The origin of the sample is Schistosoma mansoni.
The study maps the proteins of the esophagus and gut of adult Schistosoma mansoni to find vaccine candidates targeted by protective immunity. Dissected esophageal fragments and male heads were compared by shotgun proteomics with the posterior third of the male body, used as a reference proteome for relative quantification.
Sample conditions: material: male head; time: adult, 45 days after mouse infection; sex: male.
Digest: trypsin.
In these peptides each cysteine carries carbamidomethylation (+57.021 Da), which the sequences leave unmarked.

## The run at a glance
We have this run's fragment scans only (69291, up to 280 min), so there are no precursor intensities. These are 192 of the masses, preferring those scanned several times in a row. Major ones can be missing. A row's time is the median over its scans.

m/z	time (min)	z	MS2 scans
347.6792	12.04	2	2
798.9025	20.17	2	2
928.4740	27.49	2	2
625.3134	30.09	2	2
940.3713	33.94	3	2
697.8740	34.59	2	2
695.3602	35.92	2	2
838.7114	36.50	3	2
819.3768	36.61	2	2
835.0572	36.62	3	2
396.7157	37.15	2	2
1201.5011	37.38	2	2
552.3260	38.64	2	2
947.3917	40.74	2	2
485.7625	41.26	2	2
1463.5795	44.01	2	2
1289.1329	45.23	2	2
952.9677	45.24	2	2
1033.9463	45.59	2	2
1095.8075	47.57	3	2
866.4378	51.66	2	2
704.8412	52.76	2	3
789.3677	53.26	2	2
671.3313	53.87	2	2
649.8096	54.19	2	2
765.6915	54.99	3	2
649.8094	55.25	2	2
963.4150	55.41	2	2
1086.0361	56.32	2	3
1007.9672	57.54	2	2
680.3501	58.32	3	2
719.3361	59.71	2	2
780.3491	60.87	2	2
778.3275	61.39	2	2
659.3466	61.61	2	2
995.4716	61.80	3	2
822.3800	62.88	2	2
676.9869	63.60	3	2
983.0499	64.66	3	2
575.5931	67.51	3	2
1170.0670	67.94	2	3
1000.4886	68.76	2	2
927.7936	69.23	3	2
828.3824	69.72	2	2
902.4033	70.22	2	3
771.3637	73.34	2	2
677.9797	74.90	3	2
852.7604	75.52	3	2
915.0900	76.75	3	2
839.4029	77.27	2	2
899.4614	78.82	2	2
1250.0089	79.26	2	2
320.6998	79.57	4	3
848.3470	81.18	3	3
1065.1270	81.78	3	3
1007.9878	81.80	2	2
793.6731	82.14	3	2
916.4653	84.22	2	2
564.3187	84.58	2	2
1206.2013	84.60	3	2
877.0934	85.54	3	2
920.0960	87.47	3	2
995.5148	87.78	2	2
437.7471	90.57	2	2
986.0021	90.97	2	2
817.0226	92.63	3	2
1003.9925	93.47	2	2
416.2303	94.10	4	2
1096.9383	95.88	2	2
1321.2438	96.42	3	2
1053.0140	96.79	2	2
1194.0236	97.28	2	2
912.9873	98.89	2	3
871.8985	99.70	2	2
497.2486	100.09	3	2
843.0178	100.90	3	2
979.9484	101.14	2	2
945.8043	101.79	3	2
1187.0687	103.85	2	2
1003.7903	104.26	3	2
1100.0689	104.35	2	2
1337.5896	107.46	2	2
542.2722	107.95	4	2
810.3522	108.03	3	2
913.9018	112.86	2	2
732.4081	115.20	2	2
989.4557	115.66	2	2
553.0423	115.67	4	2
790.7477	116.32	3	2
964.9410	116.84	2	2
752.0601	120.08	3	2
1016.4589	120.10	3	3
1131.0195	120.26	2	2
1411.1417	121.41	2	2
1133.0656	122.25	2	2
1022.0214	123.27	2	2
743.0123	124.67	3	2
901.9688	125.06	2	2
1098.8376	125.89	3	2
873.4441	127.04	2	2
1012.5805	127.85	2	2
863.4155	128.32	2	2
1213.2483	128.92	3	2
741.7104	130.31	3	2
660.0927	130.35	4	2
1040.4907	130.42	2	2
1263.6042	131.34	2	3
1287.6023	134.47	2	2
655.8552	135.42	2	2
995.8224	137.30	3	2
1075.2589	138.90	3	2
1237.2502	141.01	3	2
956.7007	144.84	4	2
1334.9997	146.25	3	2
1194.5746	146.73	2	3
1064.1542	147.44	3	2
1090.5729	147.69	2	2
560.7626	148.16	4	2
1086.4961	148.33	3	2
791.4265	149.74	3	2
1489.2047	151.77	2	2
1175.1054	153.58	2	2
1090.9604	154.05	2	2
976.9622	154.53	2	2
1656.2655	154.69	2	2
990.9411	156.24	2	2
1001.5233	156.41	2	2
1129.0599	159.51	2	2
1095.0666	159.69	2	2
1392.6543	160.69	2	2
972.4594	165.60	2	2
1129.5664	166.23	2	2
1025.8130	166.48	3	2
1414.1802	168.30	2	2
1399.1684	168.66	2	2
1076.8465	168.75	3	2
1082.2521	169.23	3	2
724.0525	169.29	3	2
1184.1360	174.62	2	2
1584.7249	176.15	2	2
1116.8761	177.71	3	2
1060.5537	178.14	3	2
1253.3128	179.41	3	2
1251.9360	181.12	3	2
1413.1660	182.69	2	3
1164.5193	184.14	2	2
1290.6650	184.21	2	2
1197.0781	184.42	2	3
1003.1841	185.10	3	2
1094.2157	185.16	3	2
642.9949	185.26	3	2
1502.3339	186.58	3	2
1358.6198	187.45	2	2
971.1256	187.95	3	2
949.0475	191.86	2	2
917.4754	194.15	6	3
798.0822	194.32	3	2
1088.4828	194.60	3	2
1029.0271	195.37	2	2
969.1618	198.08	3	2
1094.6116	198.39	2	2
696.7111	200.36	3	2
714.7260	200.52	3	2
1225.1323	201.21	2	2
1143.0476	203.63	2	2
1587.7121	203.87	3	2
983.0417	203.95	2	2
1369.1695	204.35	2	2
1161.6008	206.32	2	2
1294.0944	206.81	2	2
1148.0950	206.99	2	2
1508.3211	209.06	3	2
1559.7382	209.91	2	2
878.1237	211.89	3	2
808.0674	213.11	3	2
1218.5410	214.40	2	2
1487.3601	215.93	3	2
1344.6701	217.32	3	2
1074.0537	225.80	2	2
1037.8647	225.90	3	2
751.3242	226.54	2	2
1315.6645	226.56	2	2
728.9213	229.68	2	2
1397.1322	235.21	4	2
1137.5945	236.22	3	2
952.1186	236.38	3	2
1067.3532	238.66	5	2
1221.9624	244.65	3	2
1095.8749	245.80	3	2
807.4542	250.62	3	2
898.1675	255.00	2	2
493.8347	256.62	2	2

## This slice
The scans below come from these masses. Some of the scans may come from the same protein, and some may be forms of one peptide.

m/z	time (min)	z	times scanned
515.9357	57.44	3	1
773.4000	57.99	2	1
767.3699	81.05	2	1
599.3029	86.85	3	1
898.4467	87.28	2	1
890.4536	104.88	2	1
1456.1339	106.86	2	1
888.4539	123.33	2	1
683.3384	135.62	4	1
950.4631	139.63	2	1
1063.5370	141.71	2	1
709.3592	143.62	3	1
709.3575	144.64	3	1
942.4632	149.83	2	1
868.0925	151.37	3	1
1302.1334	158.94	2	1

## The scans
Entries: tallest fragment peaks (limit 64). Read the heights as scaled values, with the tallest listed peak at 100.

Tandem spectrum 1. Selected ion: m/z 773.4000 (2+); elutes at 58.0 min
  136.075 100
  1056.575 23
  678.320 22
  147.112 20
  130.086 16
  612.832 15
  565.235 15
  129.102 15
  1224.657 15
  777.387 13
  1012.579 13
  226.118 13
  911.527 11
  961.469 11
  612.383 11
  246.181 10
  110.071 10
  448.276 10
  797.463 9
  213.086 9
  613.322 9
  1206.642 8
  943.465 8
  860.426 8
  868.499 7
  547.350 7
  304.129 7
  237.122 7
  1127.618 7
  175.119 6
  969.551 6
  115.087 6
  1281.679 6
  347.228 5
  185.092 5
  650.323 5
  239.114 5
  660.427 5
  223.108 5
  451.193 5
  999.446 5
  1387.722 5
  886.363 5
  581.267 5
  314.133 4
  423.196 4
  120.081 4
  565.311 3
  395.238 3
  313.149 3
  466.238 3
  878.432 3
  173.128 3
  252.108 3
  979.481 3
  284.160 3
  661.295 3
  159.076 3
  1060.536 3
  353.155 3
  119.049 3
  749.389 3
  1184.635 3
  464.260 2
Top hit: ASYPDTHNIVTTVK (confident)
Protein: Pyruvate dehydrogenase E1 component subunit beta (A0A3Q0KBK2)
Peak labels:
m/z 110.071: imm. H
m/z 129.102: y1-H2O
m/z 130.086: y1-NH3
m/z 136.075: imm. Y
m/z 147.112: y1
m/z 159.076: b2
m/z 185.092: PD-CO internal
m/z 213.086: PD internal
m/z 239.114: TH internal
m/z 246.181: y2
m/z 252.108: HN internal
m/z 304.129: b3-H2O
m/z 314.133: PDT internal
m/z 347.228: y3
m/z 353.155: THN internal
m/z 448.276: y4
m/z 451.193: PDTH internal
m/z 464.260: HNIV internal
m/z 466.238: THNI internal
m/z 547.350: y5
m/z 565.235: PDTHN internal
m/z 612.832: y11++
m/z 660.427: y6
m/z 678.320: PDTHNI internal
m/z 886.363: b8
m/z 911.527: y8
m/z 999.446: b9
m/z 1012.579: y9
m/z 1206.642: y11-H2O
m/z 1224.657: y11
m/z 1387.722: y12

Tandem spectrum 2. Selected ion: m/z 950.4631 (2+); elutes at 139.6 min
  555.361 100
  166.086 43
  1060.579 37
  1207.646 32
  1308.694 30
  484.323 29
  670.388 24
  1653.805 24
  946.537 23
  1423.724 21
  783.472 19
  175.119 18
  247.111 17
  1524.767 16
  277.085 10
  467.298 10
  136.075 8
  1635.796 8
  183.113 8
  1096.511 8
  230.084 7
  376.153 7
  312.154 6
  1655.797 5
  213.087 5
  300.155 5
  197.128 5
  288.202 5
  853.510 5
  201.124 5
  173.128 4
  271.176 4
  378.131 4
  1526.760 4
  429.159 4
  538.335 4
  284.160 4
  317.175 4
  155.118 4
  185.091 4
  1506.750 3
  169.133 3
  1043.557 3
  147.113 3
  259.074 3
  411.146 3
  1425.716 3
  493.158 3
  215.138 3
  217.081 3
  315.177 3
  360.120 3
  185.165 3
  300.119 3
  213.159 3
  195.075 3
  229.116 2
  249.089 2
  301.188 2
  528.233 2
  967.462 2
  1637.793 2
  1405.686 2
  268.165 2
Top hit: VM[Oxidation]ETDTFNYLDAPVLR (confident)
Protein: Pyruvate dehydrogenase E1 component subunit beta (A0A3Q0KBK2)
Peak labels:
m/z 136.075: imm. Y
m/z 169.133: PV-CO internal
m/z 175.119: y1
m/z 183.113: b2-CH4SO
m/z 185.165: VL-CO internal
m/z 197.128: PV internal
m/z 201.124: LD-CO internal
m/z 213.159: VL internal
m/z 217.081: TD internal
m/z 229.116: LD internal
m/z 247.111: b2
m/z 249.089: M[Oxidation]E-CO internal
m/z 259.074: M[Oxidation]E-H2O internal
m/z 268.165: APV internal
m/z 271.176: y2-NH3
m/z 277.085: M[Oxidation]E internal
m/z 288.202: y2
m/z 300.155: LDA internal
m/z 312.154: b3-CH4SO
m/z 360.120: M[Oxidation]ET-H2O internal
m/z 376.153: b3
m/z 378.131: M[Oxidation]ET internal
m/z 467.298: y4-NH3
m/z 484.323: y4
m/z 493.158: M[Oxidation]ETD internal
m/z 528.233: b5-CH4SO
m/z 538.335: y5-NH3
m/z 555.361: y5
m/z 670.388: y6
m/z 783.472: y7
m/z 946.537: y8
m/z 1043.557: y9-NH3
m/z 1060.579: y9
m/z 1207.646: y10
m/z 1308.694: y11
m/z 1423.724: y12
m/z 1506.750: y13-H2O
m/z 1524.767: y13
m/z 1635.796: y14-H2O
m/z 1653.805: y14

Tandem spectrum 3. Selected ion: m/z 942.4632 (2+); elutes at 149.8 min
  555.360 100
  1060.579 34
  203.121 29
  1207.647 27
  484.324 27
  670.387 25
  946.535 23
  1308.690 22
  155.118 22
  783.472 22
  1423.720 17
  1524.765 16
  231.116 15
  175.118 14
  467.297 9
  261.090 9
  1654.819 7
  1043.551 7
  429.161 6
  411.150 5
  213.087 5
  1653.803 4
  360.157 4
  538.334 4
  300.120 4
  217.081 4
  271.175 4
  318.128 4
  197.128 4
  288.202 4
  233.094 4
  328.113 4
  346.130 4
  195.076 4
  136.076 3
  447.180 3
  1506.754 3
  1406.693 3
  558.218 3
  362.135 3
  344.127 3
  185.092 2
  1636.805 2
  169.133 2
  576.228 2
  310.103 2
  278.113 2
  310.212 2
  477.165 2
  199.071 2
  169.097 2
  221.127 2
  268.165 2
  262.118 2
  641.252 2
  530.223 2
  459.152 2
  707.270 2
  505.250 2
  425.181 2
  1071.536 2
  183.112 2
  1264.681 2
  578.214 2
Against scan 2, the neutral mass is about 16.00 Da lighter. The peaks in common include that scan's y7, y8, y9, y10, y11, y12, y13 and y14. Moved by the same mass: scan 2's b2 to 231.116, b3 to 360.157.
Top hit: VMETDTFNYLDAPVLR (confident)
Protein: Pyruvate dehydrogenase E1 component subunit beta (A0A3Q0KBK2)
Peak labels:
m/z 136.076: imm. Y
m/z 169.097: AP internal
m/z 169.133: PV-CO internal
m/z 175.118: y1
m/z 197.128: PV internal
m/z 199.071: TD-H2O internal
m/z 203.121: a2
m/z 217.081: TD internal
m/z 231.116: b2
m/z 233.094: ME-CO internal
m/z 261.090: ME internal
m/z 262.118: FN internal
m/z 268.165: APV internal
m/z 271.175: y2-NH3
m/z 278.113: NY internal
m/z 288.202: y2
m/z 300.120: TDT-H2O internal
m/z 310.212: PVL internal
m/z 318.128: TDT internal
m/z 344.127: MET-H2O internal
m/z 360.157: b3
m/z 362.135: MET internal
m/z 425.181: FNY internal
m/z 467.297: y4-NH3
m/z 477.165: METD internal
m/z 484.324: y4
m/z 538.334: y5-NH3
m/z 555.360: y5
m/z 558.218: b5-H2O
m/z 576.228: b5
m/z 670.387: y6
m/z 783.472: y7
m/z 946.535: y8
m/z 1043.551: y9-NH3
m/z 1060.579: y9
m/z 1207.647: y10
m/z 1308.690: y11
m/z 1406.693: y12-NH3
m/z 1423.720: y12
m/z 1506.754: y13-H2O
m/z 1524.765: y13
m/z 1653.803: y14
m/z 1654.819: y14 13C

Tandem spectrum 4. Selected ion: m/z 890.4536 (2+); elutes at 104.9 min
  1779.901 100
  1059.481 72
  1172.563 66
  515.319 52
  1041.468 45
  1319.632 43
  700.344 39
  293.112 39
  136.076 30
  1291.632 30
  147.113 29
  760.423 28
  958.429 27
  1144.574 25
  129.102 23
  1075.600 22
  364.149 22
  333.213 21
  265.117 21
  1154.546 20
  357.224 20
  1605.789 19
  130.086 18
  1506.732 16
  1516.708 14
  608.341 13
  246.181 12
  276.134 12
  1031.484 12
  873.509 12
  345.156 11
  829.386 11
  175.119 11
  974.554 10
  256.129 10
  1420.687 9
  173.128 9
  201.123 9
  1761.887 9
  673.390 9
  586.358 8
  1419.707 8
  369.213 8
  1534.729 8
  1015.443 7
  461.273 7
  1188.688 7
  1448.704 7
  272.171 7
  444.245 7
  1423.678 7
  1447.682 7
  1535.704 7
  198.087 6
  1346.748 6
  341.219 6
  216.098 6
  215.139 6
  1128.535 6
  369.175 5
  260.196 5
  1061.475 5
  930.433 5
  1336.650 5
Top hit: SLRPMDEETIFQSVK (confident)
Protein: Pyruvate dehydrogenase E1 component subunit beta (A0A3Q0KBK2)
Peak labels:
m/z 129.102: y1-H2O
m/z 130.086: y1-NH3
m/z 147.113: y1
m/z 173.128: a2
m/z 198.087: QS-H2O internal
m/z 201.123: b2
m/z 215.139: TI internal
m/z 216.098: QS internal
m/z 246.181: y2
m/z 276.134: FQ internal
m/z 333.213: y3
m/z 357.224: b3
m/z 444.245: y4-NH3
m/z 461.273: y4
m/z 608.341: y5
m/z 700.344: b6
m/z 829.386: b7
m/z 930.433: a8
m/z 958.429: b8
m/z 1031.484: a9
m/z 1041.468: b9-H2O
m/z 1059.481: b9
m/z 1154.546: b10-H2O
m/z 1172.563: b10
m/z 1291.632: a11
m/z 1319.632: b11
m/z 1423.678: y12
m/z 1447.682: b12
m/z 1506.732: a13
m/z 1516.708: b13-H2O
m/z 1534.729: b13
m/z 1779.901: parent
Probably mixed in: YEAAGTLTTLSSAPSAIK (2+), giving y2 260.196, b2 293.112, b3 364.149, y5 515.319, y6 586.358, y7 673.390, y8 760.423, y9 873.509, y10 974.554, y11 1075.600, y12 1188.688, y14 1346.748

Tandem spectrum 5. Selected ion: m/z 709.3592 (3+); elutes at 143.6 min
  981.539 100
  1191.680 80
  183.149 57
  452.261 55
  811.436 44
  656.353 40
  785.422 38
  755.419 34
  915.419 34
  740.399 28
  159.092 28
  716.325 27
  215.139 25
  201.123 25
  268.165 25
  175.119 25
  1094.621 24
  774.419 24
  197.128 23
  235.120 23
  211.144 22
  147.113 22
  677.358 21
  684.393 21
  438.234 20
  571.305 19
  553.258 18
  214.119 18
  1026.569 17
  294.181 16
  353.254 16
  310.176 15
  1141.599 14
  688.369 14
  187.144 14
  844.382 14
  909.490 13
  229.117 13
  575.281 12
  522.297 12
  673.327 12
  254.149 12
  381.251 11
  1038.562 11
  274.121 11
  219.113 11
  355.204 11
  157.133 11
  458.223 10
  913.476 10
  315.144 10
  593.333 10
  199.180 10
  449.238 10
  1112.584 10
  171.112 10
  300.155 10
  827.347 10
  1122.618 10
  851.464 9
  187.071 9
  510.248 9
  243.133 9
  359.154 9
Top hit: DKDVIILGEEVAQYDGAYK (confident)
Protein: Pyruvate dehydrogenase E1 component subunit beta (A0A3Q0KBK2)
Peak labels:
m/z 147.113: y1
m/z 310.176: y2
m/z 359.154: b3
m/z 438.234: y4
m/z 458.223: b4
m/z 553.258: y5
m/z 571.305: b5
m/z 684.393: b6
m/z 716.325: y6
m/z 827.347: y7-NH3
m/z 844.382: y7
m/z 915.419: y8
m/z 1112.584: b10
Probably mixed in: VKPIGIAFADIFK (2+), giving y2 294.181, y6 740.399, y7 811.436, y9 981.539, y10 1094.621, y11 1191.680

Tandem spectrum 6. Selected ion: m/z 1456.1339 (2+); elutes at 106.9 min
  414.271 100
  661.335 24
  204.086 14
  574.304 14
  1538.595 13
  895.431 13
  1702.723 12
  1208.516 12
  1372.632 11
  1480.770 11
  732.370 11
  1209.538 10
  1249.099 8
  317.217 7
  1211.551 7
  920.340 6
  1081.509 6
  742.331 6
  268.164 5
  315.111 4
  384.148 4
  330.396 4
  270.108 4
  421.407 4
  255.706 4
Top hit: GPN[Deamidated]GCSAGVAAQHSQDYGAWYASCPGLK as its M+1 isotope (probable)
Protein: Pyruvate dehydrogenase E1 component subunit beta (A0A3Q0KBK2)
Peak labels:
m/z 268.164: PGL internal
m/z 270.108: b3
m/z 315.111: CPG internal
m/z 317.217: y3
m/z 414.271: y4
m/z 574.304: y5
m/z 661.335: y6
m/z 732.370: y7
m/z 895.431: y8
m/z 1081.509: y9
m/z 1208.516: b13
m/z 1372.632: y12

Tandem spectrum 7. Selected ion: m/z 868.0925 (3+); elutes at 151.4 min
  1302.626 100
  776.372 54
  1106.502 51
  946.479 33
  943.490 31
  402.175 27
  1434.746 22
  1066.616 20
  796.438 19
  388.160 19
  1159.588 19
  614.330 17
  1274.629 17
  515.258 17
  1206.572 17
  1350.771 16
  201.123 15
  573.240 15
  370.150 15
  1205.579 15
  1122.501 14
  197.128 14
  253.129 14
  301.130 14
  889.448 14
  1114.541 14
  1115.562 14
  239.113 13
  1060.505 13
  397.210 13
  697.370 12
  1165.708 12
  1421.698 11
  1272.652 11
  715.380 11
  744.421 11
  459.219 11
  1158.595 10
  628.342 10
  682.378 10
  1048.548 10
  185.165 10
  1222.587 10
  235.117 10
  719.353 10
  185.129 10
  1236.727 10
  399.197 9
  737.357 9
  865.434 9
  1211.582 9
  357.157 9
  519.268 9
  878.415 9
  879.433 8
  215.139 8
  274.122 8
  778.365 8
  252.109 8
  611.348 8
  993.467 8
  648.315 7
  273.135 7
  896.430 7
Top hit: THYLVTVENGWPVCGIGAEICAR (confident)
Protein: Pyruvate dehydrogenase E1 component subunit beta (A0A3Q0KBK2)
Peak labels:
m/z 197.128: PV internal
m/z 201.123: VT internal
m/z 239.113: b2
m/z 273.135: HY-CO internal
m/z 274.122: IC internal
m/z 301.130: HY internal
m/z 357.157: PVC internal
m/z 402.175: b3
m/z 515.258: b4
m/z 519.268: y4
m/z 614.330: b5
m/z 648.315: y5
m/z 697.370: b6-H2O
m/z 715.380: b6
m/z 719.353: y6
m/z 776.372: y7
m/z 796.438: b7-H2O
m/z 889.448: y8
m/z 943.490: b8
m/z 946.479: y9
m/z 1106.502: y10
m/z 1114.541: b10
m/z 1205.579: y11
m/z 1206.572: y11 13C
m/z 1302.626: y12

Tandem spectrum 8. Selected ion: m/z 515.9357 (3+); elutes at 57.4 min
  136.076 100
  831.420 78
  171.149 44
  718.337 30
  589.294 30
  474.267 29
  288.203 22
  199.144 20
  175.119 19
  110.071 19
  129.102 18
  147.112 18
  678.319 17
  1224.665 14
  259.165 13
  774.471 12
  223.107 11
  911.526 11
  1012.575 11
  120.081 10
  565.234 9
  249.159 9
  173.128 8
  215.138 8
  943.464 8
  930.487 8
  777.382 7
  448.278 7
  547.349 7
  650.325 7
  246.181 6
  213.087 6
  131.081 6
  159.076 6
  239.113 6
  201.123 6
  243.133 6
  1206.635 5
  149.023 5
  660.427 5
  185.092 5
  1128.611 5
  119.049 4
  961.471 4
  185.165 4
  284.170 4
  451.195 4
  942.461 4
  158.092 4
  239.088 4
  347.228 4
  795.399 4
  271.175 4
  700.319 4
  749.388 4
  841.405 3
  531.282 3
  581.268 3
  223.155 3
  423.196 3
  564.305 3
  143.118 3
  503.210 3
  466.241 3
Same neutral mass as scan 1, at another charge. Shared peaks include scan 1's y2, y3, y4, y5, y6, y8, y9 and y11.
Top hit: ASYPDTHNIVTTVK (confident)
Protein: Pyruvate dehydrogenase E1 component subunit beta (A0A3Q0KBK2)
Peak labels:
m/z 110.071: imm. H
m/z 129.102: y1-H2O
m/z 131.081: a2
m/z 136.076: imm. Y
m/z 147.112: y1
m/z 159.076: b2
m/z 246.181: y2
m/z 347.228: y3
m/z 448.278: y4
m/z 451.195: PDTH internal
m/z 466.241: THNI internal
m/z 547.349: y5
m/z 564.305: y10++
m/z 565.234: PDTHN internal
m/z 660.427: y6
m/z 678.319: PDTHNI internal
m/z 774.471: y7
m/z 911.526: y8
m/z 1012.575: y9
m/z 1206.635: y11-H2O
m/z 1224.665: y11

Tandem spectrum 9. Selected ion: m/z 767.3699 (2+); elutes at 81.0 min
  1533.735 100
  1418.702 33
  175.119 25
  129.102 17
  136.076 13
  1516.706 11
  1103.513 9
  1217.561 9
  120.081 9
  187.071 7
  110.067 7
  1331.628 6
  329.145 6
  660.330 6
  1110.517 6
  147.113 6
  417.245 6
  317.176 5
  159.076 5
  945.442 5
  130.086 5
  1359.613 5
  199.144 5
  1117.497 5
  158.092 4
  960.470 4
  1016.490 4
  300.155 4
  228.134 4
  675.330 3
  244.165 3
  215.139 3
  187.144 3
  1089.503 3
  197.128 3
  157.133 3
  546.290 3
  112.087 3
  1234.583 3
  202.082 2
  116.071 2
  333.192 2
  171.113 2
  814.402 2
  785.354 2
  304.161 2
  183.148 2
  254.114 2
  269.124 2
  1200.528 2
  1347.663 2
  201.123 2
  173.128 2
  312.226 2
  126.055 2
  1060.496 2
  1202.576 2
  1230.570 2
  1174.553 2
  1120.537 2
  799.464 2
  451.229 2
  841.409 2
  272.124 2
Top hit: DALNSAMREELER (confident)
Protein: Pyruvate dehydrogenase E1 component subunit beta (A0A3Q0KBK2)
Peak labels:
m/z 112.087: imm. R-NH3
m/z 158.092: y1-NH3
m/z 159.076: a2
m/z 175.119: y1
m/z 187.071: b2
m/z 300.155: b3
m/z 304.161: y2
m/z 417.245: y3
m/z 546.290: y4
m/z 675.330: y5
m/z 814.402: y6-NH3
m/z 945.442: y7-NH3
m/z 1016.490: y8-NH3
m/z 1089.503: a10
m/z 1103.513: y9-NH3
m/z 1117.497: b10
m/z 1120.537: y9
m/z 1202.576: a11
m/z 1217.561: y10-NH3
m/z 1230.570: b11
m/z 1234.583: y10
m/z 1331.628: a12
m/z 1347.663: y11
m/z 1359.613: b12
m/z 1418.702: y12
m/z 1533.735: parent

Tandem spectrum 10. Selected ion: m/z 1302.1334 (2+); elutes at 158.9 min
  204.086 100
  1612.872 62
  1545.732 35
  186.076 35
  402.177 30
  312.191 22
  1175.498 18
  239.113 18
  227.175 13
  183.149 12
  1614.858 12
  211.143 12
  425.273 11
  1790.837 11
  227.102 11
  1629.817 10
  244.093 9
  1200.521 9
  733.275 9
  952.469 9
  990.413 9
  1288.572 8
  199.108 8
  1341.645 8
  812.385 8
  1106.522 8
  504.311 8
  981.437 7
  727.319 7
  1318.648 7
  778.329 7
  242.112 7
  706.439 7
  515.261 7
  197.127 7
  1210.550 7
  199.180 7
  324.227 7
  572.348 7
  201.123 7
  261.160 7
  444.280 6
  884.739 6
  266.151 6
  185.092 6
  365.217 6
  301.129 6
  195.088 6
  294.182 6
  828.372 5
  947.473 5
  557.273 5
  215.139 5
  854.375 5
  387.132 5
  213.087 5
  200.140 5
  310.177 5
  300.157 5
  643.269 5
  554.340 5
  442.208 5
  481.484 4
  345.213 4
Top hit: THYLVTVENGWPVCGIGAEICAR as its M+1 isotope (possible) or THYLVTVEN[Deamidated]GWPVCGIGAEICAR (unlikely)
Protein: Pyruvate dehydrogenase E1 component subunit beta (A0A3Q0KBK2), if the peptide is right
Peak labels under the best match:
m/z 239.113: b2
m/z 402.177: b3
m/z 515.261: b4
m/z 1545.732: y14

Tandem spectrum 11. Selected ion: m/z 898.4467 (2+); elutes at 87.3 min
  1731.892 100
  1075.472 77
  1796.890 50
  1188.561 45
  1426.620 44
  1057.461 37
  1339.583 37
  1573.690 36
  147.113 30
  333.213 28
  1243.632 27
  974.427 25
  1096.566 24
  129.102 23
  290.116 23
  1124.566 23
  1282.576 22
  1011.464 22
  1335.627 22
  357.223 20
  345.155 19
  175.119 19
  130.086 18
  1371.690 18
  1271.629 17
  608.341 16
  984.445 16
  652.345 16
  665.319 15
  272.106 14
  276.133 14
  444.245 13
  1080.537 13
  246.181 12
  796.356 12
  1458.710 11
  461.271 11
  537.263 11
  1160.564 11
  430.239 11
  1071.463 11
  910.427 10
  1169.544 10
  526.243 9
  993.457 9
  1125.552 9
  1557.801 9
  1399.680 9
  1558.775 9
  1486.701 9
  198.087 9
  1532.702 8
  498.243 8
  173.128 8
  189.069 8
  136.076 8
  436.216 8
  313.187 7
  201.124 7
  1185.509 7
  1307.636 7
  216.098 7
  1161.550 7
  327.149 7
Against scan 4, the neutral mass is about 15.99 Da heavier. Shared peaks include that scan's b2, b3, y1, y2, y3, y4 and y5. Moved by the same mass: scan 4's b8 to 974.427, b9 to 1075.472, b10 to 1188.561, b11 to 1335.627.
Top hit: SLRPM[Oxidation]DEETIFQSVK (confident)
Protein: Pyruvate dehydrogenase E1 component subunit beta (A0A3Q0KBK2)
Peak labels:
m/z 129.102: y1-H2O
m/z 130.086: y1-NH3
m/z 147.113: y1
m/z 173.128: a2
m/z 201.124: b2
m/z 246.181: y2
m/z 333.213: y3
m/z 357.223: b3
m/z 444.245: y4-NH3
m/z 461.271: y4
m/z 608.341: y5
m/z 652.345: b6-CH4SO
m/z 910.427: b8-CH4SO
m/z 974.427: b8
m/z 1057.461: b9-H2O
m/z 1075.472: b9
m/z 1160.564: a10
m/z 1188.561: b10
m/z 1271.629: b11-CH4SO
m/z 1307.636: a11
m/z 1335.627: b11
m/z 1399.680: b12-CH4SO
m/z 1532.702: b13-H2O
Probably mixed in: MGTMSSFGPSHFSGPNSSTMQTSSSR (3+), giving y1 175.119, b2 189.069, b3 290.116, y4 436.216, y5 537.263, y6 665.319, y7 796.356, y9 984.445, y11 1185.509, y12 1282.576, y13 1339.583, y14 1426.620, y15 1573.690

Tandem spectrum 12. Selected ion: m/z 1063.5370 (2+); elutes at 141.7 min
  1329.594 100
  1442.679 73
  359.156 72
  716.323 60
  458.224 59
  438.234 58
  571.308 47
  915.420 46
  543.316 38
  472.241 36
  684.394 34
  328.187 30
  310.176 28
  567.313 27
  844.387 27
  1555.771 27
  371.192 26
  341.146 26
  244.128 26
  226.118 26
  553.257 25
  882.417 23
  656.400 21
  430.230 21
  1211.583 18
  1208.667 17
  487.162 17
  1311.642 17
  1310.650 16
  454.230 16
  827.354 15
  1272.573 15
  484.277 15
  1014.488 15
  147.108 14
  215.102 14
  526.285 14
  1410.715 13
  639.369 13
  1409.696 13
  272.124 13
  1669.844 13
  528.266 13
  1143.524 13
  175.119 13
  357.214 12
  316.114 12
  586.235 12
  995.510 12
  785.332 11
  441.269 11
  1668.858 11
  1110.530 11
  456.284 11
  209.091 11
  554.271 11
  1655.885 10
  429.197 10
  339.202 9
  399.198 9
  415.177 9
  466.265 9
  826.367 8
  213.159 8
The same neutral mass as scan 5, in a different charge state, but 2 min earlier. Shared peaks include scan 5's b5, b6, y2, y4, y5, y6, y7 and y8.
Top hit: DKDVIILGEEVAQYDGAYK (confident)
Protein: Pyruvate dehydrogenase E1 component subunit beta (A0A3Q0KBK2)
Peak labels:
m/z 213.159: VI internal
m/z 215.102: DV internal
m/z 226.118: b2-H2O
m/z 244.128: b2
m/z 310.176: y2
m/z 316.114: GEE internal
m/z 328.187: DVI internal
m/z 341.146: b3-H2O
m/z 359.156: b3
m/z 429.197: LGEE internal
m/z 430.230: a4
m/z 438.234: y4
m/z 441.269: DVII internal
m/z 456.284: KDVI internal
m/z 458.224: b4
m/z 543.316: a5
m/z 553.257: y5
m/z 571.308: b5
m/z 656.400: a6
m/z 684.394: b6
m/z 716.323: y6
m/z 826.367: y7-H2O
m/z 827.354: y7-NH3
m/z 844.387: y7
m/z 915.420: y8
m/z 1014.488: y9
m/z 1143.524: y10
m/z 1272.573: y11
m/z 1329.594: y12
m/z 1442.679: y13
m/z 1555.771: y14
m/z 1668.858: y15

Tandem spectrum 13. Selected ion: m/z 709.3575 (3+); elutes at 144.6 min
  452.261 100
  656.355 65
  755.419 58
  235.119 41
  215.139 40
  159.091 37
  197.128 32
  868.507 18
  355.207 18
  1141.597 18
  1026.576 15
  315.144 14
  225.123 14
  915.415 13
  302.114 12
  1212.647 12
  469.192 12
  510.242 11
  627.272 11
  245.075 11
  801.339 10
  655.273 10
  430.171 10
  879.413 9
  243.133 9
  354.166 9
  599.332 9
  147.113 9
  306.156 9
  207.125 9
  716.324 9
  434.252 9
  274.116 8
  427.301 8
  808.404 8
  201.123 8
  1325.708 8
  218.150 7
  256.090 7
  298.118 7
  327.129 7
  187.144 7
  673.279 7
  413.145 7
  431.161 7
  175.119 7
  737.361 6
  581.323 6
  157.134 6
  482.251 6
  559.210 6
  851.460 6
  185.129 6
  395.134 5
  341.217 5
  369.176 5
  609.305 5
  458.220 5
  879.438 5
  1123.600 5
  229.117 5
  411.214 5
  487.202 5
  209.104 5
Top hit: ELEDWQIANGTIVGFPHAK as its M+1 isotope (probable)
Protein: Glutamate dehydrogenase (G4LYZ1)
Peak labels:
m/z 147.113: y1
m/z 157.134: IA-CO internal
m/z 159.091: imm. W
m/z 185.129: IA internal
m/z 201.123: y2-NH3
m/z 207.125: PH-CO internal
m/z 209.104: HA internal
m/z 215.139: a2
m/z 218.150: y2
m/z 225.123: b2-H2O
m/z 235.119: PH internal
m/z 243.133: b2
m/z 245.075: ED internal
m/z 274.116: DW-CO internal
m/z 302.114: DW internal
m/z 306.156: PHA internal
m/z 315.144: WQ internal
m/z 354.166: b3-H2O
m/z 355.207: y3
m/z 430.171: DWQ internal
m/z 434.252: y4-H2O
m/z 452.261: y4
m/z 469.192: b4-H2O
m/z 487.202: b4
m/z 559.210: EDWQ internal
m/z 599.332: y5
m/z 655.273: b5-H2O
m/z 656.355: y6
m/z 673.279: b5
m/z 755.419: y7
m/z 801.339: b6
m/z 868.507: y8
m/z 1026.576: y10
m/z 1123.600: y11-NH3

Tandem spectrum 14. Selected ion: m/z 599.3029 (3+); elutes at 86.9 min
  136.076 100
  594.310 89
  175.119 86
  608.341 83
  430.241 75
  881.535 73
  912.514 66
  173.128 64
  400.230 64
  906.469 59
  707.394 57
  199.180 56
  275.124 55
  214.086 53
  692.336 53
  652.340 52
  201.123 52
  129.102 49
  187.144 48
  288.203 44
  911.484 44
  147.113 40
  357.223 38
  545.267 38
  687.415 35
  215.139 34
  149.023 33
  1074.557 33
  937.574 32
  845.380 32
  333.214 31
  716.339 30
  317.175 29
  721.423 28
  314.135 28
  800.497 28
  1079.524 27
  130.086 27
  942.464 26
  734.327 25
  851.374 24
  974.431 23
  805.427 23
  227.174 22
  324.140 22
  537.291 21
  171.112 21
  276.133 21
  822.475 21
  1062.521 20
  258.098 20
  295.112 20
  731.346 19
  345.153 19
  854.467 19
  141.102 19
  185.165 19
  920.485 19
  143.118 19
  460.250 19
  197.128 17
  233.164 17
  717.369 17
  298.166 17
Same neutral mass as scan 11, at another charge and at about the same time. Shared peaks include that scan's b2, b3, b8, y1, y3 and y5.
Top hit: SLRPM[Oxidation]DEETIFQSVK (confident)
Protein: Pyruvate dehydrogenase E1 component subunit beta (A0A3Q0KBK2)
Peak labels:
m/z 129.102: y1-H2O
m/z 130.086: y1-NH3
m/z 147.113: y1
m/z 173.128: a2
m/z 201.123: b2
m/z 333.214: y3
m/z 357.223: b3
m/z 608.341: y5
m/z 652.340: b6-CH4SO
m/z 716.339: b6
m/z 721.423: y6
m/z 822.475: y7
m/z 845.380: b7
m/z 974.431: b8

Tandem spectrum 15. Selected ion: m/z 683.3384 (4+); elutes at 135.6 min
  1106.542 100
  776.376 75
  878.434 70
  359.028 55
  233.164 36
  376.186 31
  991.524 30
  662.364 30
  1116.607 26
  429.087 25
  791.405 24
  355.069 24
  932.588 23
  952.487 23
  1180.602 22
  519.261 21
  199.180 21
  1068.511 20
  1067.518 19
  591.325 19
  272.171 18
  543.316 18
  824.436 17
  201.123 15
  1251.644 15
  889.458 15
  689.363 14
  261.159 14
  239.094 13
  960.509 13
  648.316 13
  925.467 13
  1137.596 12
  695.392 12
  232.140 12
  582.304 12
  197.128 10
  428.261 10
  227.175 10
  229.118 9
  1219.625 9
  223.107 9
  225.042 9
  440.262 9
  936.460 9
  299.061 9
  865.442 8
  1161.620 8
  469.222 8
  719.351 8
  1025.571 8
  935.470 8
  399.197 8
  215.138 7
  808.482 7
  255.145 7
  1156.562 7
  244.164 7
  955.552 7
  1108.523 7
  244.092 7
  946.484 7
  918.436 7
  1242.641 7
Against scan 7, the neutral mass is about 128.07 Da heavier. Recurring here: scan 7's y4, y5, y6, y7, y8 and y9.
Top hit: KTHYLVTVENGWPVCGIGAEICAR (probable)
Protein: Pyruvate dehydrogenase E1 component subunit beta (A0A3Q0KBK2)
Peak labels:
m/z 519.261: y4
m/z 648.316: y5
m/z 719.351: y6
m/z 776.376: y7
m/z 889.458: y8
m/z 946.484: y9
m/z 1106.542: b20++
m/z 1242.641: b11
Probably mixed in: FLDLSEAYGVPR (2+), giving b2 261.159, y2 272.171, b3 376.186, y4 428.261, y5 591.325, y6 662.364, y7 791.405, y8 878.434, y9 991.524, y11 1219.625

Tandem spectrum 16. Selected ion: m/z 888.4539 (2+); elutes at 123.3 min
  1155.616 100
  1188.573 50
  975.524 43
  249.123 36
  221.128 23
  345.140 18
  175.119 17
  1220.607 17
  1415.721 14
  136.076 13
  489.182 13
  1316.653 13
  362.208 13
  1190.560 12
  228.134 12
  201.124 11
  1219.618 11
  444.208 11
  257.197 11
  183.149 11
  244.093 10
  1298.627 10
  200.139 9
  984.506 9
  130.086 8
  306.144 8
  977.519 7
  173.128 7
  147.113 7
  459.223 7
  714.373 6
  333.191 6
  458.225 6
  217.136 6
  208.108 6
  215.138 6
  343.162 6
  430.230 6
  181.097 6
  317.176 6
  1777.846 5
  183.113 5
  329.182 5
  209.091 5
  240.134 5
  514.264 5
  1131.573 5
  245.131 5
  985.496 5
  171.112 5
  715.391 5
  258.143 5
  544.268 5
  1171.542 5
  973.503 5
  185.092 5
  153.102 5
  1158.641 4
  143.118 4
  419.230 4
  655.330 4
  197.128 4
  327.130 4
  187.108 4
Top hit: VTGADIPM[Oxidation]PYALNLER (probable)
Protein: Pyruvate dehydrogenase E1 component subunit beta (A0A3Q0KBK2)
Peak labels:
m/z 136.076: imm. Y
m/z 173.128: a2
m/z 175.119: y1
m/z 183.113: b2-H2O
m/z 201.124: b2
m/z 240.134: b3-H2O
m/z 258.143: b3
m/z 329.182: b4
m/z 444.208: b5
m/z 514.264: y4-NH3
m/z 975.524: y8
m/z 1155.616: y10-CH4SO
m/z 1219.618: y10

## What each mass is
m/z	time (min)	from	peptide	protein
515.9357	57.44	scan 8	ASYPDTHNIVTTVK	Pyruvate dehydrogenase E1 component subunit beta (A0A3Q0KBK2)
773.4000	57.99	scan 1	ASYPDTHNIVTTVK	Pyruvate dehydrogenase E1 component subunit beta (A0A3Q0KBK2)
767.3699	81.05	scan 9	DALNSAMREELER	Pyruvate dehydrogenase E1 component subunit beta (A0A3Q0KBK2)
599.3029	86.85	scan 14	SLRPM[Oxidation]DEETIFQSVK	Pyruvate dehydrogenase E1 component subunit beta (A0A3Q0KBK2)
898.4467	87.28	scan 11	SLRPM[Oxidation]DEETIFQSVK	Pyruvate dehydrogenase E1 component subunit beta (A0A3Q0KBK2)
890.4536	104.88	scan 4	SLRPMDEETIFQSVK	Pyruvate dehydrogenase E1 component subunit beta (A0A3Q0KBK2)
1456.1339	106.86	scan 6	GPN[Deamidated]GCSAGVAAQHSQDYGAWYASCPGLK as its M+1 isotope	Pyruvate dehydrogenase E1 component subunit beta (A0A3Q0KBK2)
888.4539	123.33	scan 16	VTGADIPM[Oxidation]PYALNLER	Pyruvate dehydrogenase E1 component subunit beta (A0A3Q0KBK2)
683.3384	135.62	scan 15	KTHYLVTVENGWPVCGIGAEICAR	Pyruvate dehydrogenase E1 component subunit beta (A0A3Q0KBK2)
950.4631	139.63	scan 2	VM[Oxidation]ETDTFNYLDAPVLR	Pyruvate dehydrogenase E1 component subunit beta (A0A3Q0KBK2)
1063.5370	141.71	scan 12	DKDVIILGEEVAQYDGAYK	Pyruvate dehydrogenase E1 component subunit beta (A0A3Q0KBK2)
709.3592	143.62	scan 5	DKDVIILGEEVAQYDGAYK	Pyruvate dehydrogenase E1 component subunit beta (A0A3Q0KBK2)
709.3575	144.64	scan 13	ELEDWQIANGTIVGFPHAK as its M+1 isotope	Glutamate dehydrogenase (G4LYZ1)
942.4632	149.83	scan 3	VMETDTFNYLDAPVLR	Pyruvate dehydrogenase E1 component subunit beta (A0A3Q0KBK2)
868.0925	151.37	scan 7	THYLVTVENGWPVCGIGAEICAR	Pyruvate dehydrogenase E1 component subunit beta (A0A3Q0KBK2)
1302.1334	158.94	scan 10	THYLVTVENGWPVCGIGAEICAR as its M+1 isotope (only a guess)	Pyruvate dehydrogenase E1 component subunit beta (A0A3Q0KBK2), if the peptide is right

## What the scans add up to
- Scans 1, 2, 3, 4, 5, 6, 7, 8, 9, 11, 12, 14, 15 and 16: 9 peptides of Pyruvate dehydrogenase E1 component subunit beta (A0A3Q0KBK2). These scans cover residues 38-69, 147-174 and 271-355 of its 361 residues. Scan 10 may belong here too.